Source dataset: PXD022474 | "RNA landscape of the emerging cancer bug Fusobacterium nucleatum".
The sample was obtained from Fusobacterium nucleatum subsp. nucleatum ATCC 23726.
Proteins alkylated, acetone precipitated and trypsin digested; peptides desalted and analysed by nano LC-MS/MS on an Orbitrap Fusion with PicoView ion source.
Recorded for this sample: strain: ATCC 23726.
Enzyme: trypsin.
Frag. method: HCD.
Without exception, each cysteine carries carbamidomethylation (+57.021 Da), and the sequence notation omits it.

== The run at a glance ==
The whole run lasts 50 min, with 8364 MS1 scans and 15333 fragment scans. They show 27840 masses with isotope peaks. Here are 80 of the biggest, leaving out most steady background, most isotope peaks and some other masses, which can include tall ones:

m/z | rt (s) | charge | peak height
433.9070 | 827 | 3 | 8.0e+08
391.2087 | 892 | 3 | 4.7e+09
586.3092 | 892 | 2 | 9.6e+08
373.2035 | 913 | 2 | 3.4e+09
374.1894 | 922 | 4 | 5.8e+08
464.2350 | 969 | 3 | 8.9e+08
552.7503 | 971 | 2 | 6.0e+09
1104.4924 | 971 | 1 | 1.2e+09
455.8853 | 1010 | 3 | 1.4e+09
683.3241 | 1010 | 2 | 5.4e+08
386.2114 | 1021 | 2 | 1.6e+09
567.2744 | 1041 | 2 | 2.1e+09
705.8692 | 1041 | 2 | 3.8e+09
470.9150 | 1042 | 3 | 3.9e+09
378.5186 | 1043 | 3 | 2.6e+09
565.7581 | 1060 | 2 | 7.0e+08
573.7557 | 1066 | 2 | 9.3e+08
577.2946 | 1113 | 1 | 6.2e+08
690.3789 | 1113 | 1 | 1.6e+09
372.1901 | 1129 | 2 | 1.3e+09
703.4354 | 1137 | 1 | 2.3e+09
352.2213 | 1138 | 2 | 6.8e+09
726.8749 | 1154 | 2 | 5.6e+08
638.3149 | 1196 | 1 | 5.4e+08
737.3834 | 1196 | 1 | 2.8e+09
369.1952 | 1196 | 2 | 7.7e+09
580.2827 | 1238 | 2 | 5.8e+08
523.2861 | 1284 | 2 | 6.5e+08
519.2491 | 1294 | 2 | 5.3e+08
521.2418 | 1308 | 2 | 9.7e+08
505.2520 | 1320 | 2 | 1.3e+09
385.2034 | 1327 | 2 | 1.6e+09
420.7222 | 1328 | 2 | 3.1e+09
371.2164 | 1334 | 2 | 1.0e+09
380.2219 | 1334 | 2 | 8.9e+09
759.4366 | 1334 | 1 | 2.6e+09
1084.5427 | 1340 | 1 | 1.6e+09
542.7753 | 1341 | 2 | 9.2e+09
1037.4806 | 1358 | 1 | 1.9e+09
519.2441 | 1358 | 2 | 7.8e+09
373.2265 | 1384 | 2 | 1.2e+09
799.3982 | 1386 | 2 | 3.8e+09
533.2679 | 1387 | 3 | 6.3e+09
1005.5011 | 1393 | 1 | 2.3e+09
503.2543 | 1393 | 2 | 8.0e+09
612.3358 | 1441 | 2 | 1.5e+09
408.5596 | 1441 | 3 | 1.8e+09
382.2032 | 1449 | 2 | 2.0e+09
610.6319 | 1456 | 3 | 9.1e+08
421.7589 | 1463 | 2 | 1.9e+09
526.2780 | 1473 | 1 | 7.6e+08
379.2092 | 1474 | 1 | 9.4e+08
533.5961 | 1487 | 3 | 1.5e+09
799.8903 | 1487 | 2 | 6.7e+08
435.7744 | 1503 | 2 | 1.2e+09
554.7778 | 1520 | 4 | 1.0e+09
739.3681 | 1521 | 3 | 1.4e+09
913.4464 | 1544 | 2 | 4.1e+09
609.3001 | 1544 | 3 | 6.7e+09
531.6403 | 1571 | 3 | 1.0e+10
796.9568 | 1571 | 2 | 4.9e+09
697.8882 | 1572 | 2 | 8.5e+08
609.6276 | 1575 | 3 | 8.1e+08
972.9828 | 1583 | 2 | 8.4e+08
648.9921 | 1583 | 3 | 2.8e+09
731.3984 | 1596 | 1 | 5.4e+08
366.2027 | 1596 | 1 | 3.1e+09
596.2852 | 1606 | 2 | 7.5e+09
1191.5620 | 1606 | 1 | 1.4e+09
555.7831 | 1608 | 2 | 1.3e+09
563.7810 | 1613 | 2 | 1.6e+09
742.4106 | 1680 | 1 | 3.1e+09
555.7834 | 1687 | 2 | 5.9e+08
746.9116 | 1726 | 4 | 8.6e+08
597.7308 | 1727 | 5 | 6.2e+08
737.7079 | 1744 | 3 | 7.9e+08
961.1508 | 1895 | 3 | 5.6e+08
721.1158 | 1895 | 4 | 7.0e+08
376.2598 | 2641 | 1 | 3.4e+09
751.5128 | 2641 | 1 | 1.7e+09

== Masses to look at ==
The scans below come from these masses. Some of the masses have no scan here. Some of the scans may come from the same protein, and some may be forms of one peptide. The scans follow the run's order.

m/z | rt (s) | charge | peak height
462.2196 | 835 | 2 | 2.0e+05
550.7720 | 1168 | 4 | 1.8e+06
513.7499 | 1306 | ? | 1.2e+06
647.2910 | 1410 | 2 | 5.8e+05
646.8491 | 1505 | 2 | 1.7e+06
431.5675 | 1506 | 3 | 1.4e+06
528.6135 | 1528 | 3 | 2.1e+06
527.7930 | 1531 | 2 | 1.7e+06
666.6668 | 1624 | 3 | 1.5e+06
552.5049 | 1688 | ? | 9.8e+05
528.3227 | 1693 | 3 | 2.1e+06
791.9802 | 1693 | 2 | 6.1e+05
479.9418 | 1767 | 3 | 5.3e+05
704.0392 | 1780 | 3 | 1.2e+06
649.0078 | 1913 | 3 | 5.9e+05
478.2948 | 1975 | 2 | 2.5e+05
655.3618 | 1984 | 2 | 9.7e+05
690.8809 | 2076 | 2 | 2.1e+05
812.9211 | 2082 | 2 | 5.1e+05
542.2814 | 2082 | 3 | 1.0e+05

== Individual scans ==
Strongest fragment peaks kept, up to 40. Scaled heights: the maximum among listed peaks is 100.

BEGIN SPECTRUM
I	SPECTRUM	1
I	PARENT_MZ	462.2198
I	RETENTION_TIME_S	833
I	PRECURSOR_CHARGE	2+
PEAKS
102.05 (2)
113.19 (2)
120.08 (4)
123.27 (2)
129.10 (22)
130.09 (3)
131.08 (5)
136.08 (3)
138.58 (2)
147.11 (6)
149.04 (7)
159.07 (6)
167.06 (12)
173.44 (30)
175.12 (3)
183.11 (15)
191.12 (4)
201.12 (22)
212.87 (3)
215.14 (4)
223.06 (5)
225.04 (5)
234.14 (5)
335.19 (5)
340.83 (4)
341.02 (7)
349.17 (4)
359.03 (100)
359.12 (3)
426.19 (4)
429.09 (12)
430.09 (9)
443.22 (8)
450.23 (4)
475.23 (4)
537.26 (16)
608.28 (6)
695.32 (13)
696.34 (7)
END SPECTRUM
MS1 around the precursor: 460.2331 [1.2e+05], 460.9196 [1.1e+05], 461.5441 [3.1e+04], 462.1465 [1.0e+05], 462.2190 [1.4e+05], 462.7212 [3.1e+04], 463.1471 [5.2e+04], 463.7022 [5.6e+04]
Possible identities: {"EVSASDTSK": "99%"}
Assigned peaks:
a1	102.05
y1-H2O	129.10
y1-NH3	130.09
y1	147.11
a2	201.12
y2	234.14
y3	335.19
y5	537.26
y6	608.28
y7	695.32

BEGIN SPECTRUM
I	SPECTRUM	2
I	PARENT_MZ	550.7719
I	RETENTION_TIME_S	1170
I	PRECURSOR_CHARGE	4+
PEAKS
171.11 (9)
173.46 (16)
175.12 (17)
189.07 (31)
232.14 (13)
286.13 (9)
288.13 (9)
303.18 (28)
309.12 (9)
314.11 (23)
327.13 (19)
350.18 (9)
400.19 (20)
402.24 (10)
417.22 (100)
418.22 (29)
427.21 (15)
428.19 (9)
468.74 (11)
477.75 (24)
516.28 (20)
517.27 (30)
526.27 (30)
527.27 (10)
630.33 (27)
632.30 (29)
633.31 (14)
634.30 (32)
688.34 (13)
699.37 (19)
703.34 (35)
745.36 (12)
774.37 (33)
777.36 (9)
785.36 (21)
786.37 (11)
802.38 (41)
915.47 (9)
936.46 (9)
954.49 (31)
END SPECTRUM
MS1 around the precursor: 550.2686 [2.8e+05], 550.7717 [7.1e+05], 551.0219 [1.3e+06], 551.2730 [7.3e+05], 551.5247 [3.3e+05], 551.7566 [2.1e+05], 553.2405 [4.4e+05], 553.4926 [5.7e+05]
Possible identities: no peptide assigned

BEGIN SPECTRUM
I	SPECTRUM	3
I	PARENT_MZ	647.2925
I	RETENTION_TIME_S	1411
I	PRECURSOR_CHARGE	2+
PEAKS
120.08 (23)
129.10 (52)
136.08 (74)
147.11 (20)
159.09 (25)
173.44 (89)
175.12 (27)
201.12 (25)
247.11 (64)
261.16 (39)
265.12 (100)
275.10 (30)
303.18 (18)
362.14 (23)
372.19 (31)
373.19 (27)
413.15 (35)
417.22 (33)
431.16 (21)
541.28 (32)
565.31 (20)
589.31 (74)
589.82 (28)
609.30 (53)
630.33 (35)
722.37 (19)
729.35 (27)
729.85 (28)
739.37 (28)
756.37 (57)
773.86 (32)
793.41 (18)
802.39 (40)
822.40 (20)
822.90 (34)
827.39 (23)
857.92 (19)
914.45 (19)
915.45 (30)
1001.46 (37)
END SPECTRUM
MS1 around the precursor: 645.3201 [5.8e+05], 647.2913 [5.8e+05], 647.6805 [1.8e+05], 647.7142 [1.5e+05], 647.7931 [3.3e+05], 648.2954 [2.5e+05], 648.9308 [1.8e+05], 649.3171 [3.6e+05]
Possible identities: {"EYSSAFGYQNK": "99%"}
Assigned peaks:
immonium F	120.08
y1-H2O	129.10
immonium Y	136.08
y1	147.11
y2	261.16
a2	265.12
b2-H2O	275.10
b3-H2O	362.14
y3-NH3	372.19
y5	609.30
y6	756.37
y7	827.39
y8	914.45
y9	1001.46

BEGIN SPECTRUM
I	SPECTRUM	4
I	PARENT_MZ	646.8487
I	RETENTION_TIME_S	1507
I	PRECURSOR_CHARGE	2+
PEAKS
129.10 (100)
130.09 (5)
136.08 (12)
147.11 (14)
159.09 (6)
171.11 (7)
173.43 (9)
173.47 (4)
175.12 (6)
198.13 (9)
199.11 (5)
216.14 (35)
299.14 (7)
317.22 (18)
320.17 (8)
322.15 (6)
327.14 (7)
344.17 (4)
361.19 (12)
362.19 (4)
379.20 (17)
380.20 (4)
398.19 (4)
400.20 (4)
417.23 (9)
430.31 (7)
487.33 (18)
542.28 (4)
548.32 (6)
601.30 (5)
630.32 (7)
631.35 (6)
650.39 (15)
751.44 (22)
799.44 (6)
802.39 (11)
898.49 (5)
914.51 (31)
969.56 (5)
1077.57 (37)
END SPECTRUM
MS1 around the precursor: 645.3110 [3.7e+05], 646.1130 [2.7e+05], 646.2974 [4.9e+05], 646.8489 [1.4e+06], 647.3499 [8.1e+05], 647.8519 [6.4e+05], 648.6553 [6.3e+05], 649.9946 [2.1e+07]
Possible identities: {"SKYYTYGIGIK": "99%"}
Assigned peaks:
y1-H2O	129.10
y1-NH3	130.09
immonium Y	136.08
y1	147.11
internal-GI	171.11
b2-H2O	198.13
b2-NH3	199.11
b2	216.14
y3	317.22
b3-H2O	361.19
b3	379.20
y4	430.31
y5	487.33
y6	650.39
y7	751.44
y8	914.51
y9	1077.57

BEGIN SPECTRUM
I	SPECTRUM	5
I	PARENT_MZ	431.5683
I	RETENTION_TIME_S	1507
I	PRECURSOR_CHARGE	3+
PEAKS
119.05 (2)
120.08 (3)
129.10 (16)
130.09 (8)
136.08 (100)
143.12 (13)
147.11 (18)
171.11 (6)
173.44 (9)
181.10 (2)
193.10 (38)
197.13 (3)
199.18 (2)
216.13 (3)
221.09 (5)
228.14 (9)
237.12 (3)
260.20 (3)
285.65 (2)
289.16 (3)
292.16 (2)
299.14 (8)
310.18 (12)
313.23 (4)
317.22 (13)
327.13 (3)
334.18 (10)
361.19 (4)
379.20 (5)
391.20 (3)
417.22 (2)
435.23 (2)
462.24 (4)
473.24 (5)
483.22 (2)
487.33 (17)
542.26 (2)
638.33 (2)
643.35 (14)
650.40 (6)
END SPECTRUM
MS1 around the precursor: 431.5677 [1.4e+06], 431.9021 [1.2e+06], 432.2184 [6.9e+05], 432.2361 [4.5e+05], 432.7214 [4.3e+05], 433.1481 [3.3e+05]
Same neutral mass as scan 4, in a different charge state and at about the same time. The peaks in common include that scan's b2, b3, y1, y3, y5 and y6.
Possible identities: {"SKYYTYGIGIK": "99%"}
Assigned peaks:
y1-H2O	129.10
y1-NH3	130.09
immonium Y	136.08
internal-GI-CO	143.12
y1	147.11
internal-GI	171.11
b3-H2O²⁺	181.10
internal-YG-CO	193.10
b2	216.13
internal-YG	221.09
internal-GIG	228.14
y2	260.20
internal-YY-CO	299.14
y3	317.22
internal-YY	327.13
internal-YGI	334.18
b3-H2O	361.19
b3	379.20
internal-YGIG	391.20
internal-TYGI	435.23
y5	487.33
b4	542.26
y6	650.40

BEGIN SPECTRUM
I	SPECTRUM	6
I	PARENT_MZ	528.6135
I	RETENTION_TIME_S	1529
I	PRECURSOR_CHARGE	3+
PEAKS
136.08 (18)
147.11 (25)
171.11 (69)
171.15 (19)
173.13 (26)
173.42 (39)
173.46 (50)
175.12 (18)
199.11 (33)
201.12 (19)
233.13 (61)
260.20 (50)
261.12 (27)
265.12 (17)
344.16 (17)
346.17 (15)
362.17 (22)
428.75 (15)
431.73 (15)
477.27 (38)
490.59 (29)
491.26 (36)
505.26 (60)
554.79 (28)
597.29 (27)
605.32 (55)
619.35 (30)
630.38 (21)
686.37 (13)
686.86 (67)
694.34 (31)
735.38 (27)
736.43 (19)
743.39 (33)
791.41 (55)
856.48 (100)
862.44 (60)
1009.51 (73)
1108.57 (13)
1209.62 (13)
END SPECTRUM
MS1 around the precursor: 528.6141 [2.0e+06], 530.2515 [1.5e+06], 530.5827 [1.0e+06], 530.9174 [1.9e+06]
Possible identities: {"IPYTVFAGDKNTTR at M+1": "99%"}
Assigned peaks:
immonium Y	136.08
internal-TV-CO	173.13
y1	175.12
internal-TV	201.12
internal-PY-CO	233.13
internal-PY	261.12
internal-YT	265.12
internal-PYT-H2O	344.16
internal-PYT	362.17
y8²⁺	431.73
y13³⁺	490.59
y4	491.26
y9²⁺	505.26
y10²⁺	554.79
y11²⁺	605.32
y5	619.35
y12²⁺	686.86
y13²⁺	735.38
y7	791.41
y8	862.44
y9	1009.51
y10	1108.57
y11	1209.62

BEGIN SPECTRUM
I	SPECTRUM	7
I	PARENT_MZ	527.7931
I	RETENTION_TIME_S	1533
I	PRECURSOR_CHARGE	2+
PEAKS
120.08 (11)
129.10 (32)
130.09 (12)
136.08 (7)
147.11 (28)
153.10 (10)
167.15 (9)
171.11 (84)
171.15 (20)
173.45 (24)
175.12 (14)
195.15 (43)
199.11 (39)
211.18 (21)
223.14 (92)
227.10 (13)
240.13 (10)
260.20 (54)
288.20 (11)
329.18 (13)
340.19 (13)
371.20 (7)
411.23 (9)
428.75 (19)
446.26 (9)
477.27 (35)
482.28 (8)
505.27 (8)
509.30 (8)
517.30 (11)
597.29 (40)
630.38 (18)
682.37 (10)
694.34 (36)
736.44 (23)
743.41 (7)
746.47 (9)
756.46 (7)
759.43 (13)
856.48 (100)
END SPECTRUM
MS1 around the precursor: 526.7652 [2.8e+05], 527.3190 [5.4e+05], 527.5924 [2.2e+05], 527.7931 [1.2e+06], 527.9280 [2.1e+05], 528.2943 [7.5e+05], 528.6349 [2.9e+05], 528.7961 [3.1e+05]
Possible identities: {"TPPELAADIK": "99%"}
Assigned peaks:
y1-H2O	129.10
y1-NH3	130.09
y1	147.11
a2	171.11
b2	199.11
internal-PE	227.10
y2	260.20
internal-PEL	340.19
internal-LAAD	371.20
internal-PELA	411.23
y8²⁺	428.75
y4	446.26
y9²⁺	477.27
y5	517.30
internal-PELAAD	597.29
y6	630.38
y7	759.43
y8	856.48

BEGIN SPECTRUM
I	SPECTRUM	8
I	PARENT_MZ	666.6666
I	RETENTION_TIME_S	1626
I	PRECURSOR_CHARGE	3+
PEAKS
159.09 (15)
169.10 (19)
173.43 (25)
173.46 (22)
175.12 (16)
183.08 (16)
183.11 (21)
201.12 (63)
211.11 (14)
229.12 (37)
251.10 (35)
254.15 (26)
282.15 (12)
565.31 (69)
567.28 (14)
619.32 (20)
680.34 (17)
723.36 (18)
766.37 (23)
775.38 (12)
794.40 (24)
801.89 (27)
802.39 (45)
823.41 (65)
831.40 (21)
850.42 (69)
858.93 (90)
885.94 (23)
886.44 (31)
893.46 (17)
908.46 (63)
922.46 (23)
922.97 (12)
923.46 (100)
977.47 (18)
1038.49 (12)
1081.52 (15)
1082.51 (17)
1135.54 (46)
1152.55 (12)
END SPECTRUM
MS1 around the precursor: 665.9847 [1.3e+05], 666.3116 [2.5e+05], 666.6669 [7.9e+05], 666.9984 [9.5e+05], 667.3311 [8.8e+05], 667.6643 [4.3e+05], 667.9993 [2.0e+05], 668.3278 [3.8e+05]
Possible identities: no reliable match

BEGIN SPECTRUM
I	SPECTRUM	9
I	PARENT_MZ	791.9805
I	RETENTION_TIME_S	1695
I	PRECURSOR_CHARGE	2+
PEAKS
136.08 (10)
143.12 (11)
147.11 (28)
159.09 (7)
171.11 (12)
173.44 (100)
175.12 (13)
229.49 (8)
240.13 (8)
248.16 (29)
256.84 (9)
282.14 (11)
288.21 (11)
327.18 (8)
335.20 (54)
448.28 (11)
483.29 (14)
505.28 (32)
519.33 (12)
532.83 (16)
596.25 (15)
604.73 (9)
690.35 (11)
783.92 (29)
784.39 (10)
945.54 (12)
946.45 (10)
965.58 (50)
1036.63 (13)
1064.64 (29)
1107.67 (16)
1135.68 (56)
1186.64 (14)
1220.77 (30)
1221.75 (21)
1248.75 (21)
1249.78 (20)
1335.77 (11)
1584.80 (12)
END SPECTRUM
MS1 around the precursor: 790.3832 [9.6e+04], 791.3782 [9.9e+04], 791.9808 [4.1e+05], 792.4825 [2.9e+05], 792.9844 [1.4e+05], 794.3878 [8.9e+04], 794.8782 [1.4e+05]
Possible identities: {"GIILREPSVVAISTK": "99%"}
Assigned peaks:
a2	143.12
y1	147.11
b2	171.11
y2	248.16
y3	335.20
y4	448.28
b9²⁺	483.29
b10²⁺	532.83
b9	965.58
b10	1064.64
b11	1135.68
a12	1220.77
b12	1248.75

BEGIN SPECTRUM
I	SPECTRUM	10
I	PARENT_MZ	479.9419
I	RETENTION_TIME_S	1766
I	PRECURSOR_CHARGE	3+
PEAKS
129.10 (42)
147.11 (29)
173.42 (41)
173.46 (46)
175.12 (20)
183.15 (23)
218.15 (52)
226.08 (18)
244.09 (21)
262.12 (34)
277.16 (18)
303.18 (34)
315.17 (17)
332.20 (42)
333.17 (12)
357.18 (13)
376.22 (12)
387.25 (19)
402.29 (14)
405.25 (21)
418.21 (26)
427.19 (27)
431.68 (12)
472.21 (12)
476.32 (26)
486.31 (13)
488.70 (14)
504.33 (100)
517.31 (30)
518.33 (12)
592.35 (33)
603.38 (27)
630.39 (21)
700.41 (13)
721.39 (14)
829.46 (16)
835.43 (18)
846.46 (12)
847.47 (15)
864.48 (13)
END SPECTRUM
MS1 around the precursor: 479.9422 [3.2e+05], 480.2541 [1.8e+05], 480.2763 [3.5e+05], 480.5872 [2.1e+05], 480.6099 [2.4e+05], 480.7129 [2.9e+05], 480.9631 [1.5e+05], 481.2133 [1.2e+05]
Possible identities: {"KYLVVNEIFNAK": "99%"}
Assigned peaks:
y1-H2O	129.10
y1	147.11
y2	218.15
internal-NE-H2O	226.08
internal-NE	244.09
internal-FN	262.12
internal-YL	277.16
y3-NH3	315.17
y3	332.20
internal-NEI	357.18
internal-YLV	376.22
b3-H2O	387.25
b3	405.25
b4-H2O	486.31
b4	504.33
y5	592.35
b5	603.38
b6-NH3	700.41
y6	721.39
b7-NH3	829.46
y7	835.43

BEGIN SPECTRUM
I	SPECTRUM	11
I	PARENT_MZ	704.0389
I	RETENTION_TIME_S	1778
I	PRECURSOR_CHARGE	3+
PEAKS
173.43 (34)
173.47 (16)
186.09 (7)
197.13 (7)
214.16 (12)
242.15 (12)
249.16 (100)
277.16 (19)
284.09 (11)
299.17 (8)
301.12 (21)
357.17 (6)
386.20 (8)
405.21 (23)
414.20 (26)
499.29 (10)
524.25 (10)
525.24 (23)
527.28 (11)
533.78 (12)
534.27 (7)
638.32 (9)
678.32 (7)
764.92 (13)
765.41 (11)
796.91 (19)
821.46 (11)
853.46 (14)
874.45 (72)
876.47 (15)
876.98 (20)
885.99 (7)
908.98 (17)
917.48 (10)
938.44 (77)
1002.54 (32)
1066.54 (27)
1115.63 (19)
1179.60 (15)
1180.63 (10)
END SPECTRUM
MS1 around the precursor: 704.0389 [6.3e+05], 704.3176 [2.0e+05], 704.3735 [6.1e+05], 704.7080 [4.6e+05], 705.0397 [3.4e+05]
Possible identities: {"YIQLGQDIIKPYNEM(+15.99)IR": "90%"}
Assigned peaks:
internal-GQ	186.09
internal-IQ-CO	214.16
internal-IQ	242.15
a2	249.16
b2	277.16
internal-QLG	299.17
internal-GQD	301.12
b3	405.21
internal-LGQD	414.20
y8²⁺	533.78
y5	678.32
b13-H2O²⁺	764.92
b13-NH3²⁺	765.41
y13²⁺	796.91
y14-CH4SO²⁺	821.46
y14²⁺	853.46
y7-CH4SO	874.45
y15-NH3²⁺	908.98
y15²⁺	917.48
y7	938.44
y8-CH4SO	1002.54
y8	1066.54
y9-CH4SO	1115.63
y9	1179.60

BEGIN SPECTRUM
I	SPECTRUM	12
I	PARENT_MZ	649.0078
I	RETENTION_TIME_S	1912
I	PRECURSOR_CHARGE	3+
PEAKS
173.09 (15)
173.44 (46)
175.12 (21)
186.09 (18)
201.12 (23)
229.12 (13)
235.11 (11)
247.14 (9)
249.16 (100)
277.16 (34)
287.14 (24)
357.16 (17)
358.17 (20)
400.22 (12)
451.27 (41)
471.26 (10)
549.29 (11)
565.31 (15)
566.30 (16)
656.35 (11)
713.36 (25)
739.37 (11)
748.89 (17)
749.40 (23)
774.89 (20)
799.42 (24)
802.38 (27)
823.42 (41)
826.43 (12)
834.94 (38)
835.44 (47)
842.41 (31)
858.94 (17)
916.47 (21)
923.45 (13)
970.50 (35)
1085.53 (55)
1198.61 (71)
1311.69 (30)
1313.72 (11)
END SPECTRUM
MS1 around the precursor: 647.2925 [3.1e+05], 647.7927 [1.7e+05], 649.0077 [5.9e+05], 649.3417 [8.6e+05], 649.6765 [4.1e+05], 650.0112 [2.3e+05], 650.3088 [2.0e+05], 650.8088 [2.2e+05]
Possible identities: {"IYATGQILDKEFDYLR": "99%"}
Assigned peaks:
internal-AT	173.09
y1	175.12
internal-GQ	186.09
internal-LD-CO	201.12
internal-LD	229.12
internal-YA	235.11
a2	249.16
b2	277.16
internal-TGQ	287.14
internal-ATGQ	358.17
internal-TGQI	400.22
y3	451.27
y4	566.30
y10²⁺	656.35
y5	713.36
b13-NH3²⁺	739.37
y12²⁺	748.89
y13²⁺	799.42
y14-NH3²⁺	826.43
y14²⁺	834.94
y14²⁺ 13C	835.44
y6	842.41
y15²⁺	916.47
y7	970.50
y8	1085.53
y9	1198.61
y10	1311.69

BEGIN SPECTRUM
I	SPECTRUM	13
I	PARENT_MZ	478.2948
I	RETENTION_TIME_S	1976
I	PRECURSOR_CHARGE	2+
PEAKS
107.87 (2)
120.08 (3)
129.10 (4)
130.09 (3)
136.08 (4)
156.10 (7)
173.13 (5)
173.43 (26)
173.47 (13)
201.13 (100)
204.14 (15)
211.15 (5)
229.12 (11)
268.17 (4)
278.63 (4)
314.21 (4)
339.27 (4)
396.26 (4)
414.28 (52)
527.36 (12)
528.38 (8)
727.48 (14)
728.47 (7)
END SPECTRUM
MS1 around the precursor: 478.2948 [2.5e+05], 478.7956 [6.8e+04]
Possible identities: {"DISILPLGK": "99%"}
Assigned peaks:
y1-H2O	129.10
y1-NH3	130.09
a2	201.13
y2	204.14
internal-LP	211.15
b2	229.12
internal-ISI	314.21
y4	414.28
y5	527.36
y7	727.48

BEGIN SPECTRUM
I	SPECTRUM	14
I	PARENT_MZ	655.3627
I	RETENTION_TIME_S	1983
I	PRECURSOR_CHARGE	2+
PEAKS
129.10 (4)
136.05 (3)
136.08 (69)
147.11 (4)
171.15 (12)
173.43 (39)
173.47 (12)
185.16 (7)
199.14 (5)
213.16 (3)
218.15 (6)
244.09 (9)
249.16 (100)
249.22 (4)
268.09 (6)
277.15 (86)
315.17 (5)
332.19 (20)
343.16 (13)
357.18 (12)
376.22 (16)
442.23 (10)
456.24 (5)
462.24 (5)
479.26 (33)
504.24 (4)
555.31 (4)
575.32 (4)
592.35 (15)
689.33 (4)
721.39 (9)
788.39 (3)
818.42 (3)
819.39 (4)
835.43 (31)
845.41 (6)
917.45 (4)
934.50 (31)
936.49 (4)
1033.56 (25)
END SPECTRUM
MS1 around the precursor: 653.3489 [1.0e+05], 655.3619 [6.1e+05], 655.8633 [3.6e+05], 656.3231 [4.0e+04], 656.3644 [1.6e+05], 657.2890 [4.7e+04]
Against scan 10, the neutral mass is about 128.09 Da lighter. The peaks in common include scan 10's y1, y2, y3, y5, y6 and y7. Shifted by that mass: scan 10's b3 to 277.15 (b2 here).
Possible identities: {"YLVVNEIFNAK": "99%"}
Assigned peaks:
y1-H2O	129.10
immonium Y	136.08
y1	147.11
internal-LV-CO	185.16
internal-LV	213.16
y2	218.15
internal-NE	244.09
a2	249.16
b2	277.15
y3-NH3	315.17
y3	332.19
internal-VNE	343.16
internal-NEI	357.18
b3	376.22
internal-VVNE	442.23
y4-NH3	462.24
y4	479.26
y5-NH3	575.32
y5	592.35
y6	721.39
y7	835.43
y8	934.50
y9	1033.56

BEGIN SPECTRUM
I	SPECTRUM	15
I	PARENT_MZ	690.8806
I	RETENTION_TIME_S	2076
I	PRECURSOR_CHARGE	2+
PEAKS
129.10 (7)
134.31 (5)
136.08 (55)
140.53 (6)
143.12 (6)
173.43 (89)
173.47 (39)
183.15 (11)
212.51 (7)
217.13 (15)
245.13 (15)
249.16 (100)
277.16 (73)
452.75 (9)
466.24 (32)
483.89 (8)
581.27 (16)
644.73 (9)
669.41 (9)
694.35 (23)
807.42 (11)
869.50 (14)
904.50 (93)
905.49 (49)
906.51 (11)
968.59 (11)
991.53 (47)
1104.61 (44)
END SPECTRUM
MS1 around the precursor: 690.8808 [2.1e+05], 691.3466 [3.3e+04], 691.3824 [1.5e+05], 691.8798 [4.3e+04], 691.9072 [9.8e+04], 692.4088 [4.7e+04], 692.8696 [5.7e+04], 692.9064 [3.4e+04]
Possible identities: {"LYLSPILDAYGR": "99%"}
Assigned peaks:
immonium Y	136.08
a2	249.16
b2	277.16
y8²⁺	452.75
y4	466.24
y5	581.27
b6-H2O	669.41
y6	694.35
y8	904.50
y9	991.53
y10	1104.61

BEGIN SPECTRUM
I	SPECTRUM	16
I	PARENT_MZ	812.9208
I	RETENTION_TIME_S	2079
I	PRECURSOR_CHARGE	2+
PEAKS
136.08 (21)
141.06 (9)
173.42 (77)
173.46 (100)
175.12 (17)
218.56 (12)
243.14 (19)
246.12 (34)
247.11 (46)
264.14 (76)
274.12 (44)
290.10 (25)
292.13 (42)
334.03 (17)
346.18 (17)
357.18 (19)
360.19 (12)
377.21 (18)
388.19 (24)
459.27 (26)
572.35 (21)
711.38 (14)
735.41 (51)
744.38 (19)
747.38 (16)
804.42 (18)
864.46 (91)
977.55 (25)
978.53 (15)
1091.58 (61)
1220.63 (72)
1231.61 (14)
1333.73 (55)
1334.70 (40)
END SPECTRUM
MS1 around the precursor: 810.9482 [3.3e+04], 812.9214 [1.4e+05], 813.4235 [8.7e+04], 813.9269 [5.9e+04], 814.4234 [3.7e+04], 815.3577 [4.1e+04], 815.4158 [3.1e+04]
Possible identities: {"QYIENIEYLLNGR": "99%"}
Assigned peaks:
immonium Y	136.08
y1	175.12
internal-IE	243.14
a2	264.14
b2-H2O	274.12
b2	292.13
y3	346.18
internal-IEN	357.18
b3-NH3	388.19
y4	459.27
y5	572.35
y6	735.41
y7	864.46
y8	977.55
y9	1091.58
y10	1220.63
y11	1333.73

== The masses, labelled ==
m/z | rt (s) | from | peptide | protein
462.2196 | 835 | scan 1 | EVSASDTSK | Autotransporter beta-domain protein (D5RDJ8)
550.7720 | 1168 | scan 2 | unlabelled | -
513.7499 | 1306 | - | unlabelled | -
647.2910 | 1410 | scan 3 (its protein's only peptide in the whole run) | EYSSAFGYQNK | Hep/Hag repeat protein (D5RFW5) (rests on one peptide)
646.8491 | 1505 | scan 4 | SKYYTYGIGIK | Autotransporter beta-domain protein (D5RDJ8)
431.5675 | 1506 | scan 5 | SKYYTYGIGIK | Autotransporter beta-domain protein (D5RDJ8)
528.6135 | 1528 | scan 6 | IPYTVFAGDKNTTR at M+1 | Autotransporter beta-domain protein (D5RDJ8)
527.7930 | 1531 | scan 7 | TPPELAADIK | ppx
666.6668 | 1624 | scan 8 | unlabelled | -
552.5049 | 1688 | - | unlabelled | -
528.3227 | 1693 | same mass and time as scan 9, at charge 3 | GIILREPSVVAISTK | ppx
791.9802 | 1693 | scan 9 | GIILREPSVVAISTK | ppx
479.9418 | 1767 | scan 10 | KYLVVNEIFNAK | Autotransporter beta-domain protein (D5RDJ8)
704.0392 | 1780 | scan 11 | YIQLGQDIIKPYNEM(+15.99)IR | Autotransporter beta-domain protein (D5RDJ8)
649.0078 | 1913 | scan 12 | IYATGQILDKEFDYLR | Autotransporter beta-domain protein (D5RDJ8)
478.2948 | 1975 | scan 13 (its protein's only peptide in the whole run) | DISILPLGK | Inner membrane protein CreD (D5RDF2) (rests on one peptide)
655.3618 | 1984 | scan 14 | YLVVNEIFNAK | Autotransporter beta-domain protein (D5RDJ8)
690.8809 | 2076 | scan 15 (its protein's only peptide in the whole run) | LYLSPILDAYGR | IS3 family transposase (A0ABN5J6S8) (rests on one peptide)
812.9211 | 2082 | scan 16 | QYIENIEYLLNGR | Metallo-beta-lactamase domain protein (D5RDA1)
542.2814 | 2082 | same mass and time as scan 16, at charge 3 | QYIENIEYLLNGR | Metallo-beta-lactamase domain protein (D5RDA1)

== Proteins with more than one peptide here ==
- Scans 1, 4, 5, 6, 10, 11, 12 and 14: 7 peptides of Autotransporter beta-domain protein (HMPREF0397_1283, D5RDJ8). These scans cover residues 1838-1846, 1940-1956, 1992-2005, 2064-2079 and 2193-2215 of its 2368 residues.
- Scans 7 and 9: 2 peptides of Cell shape-determining protein MreB (ppx, D5RDX3). These scans cover residues 39-53 and 282-291 of its 354 residues.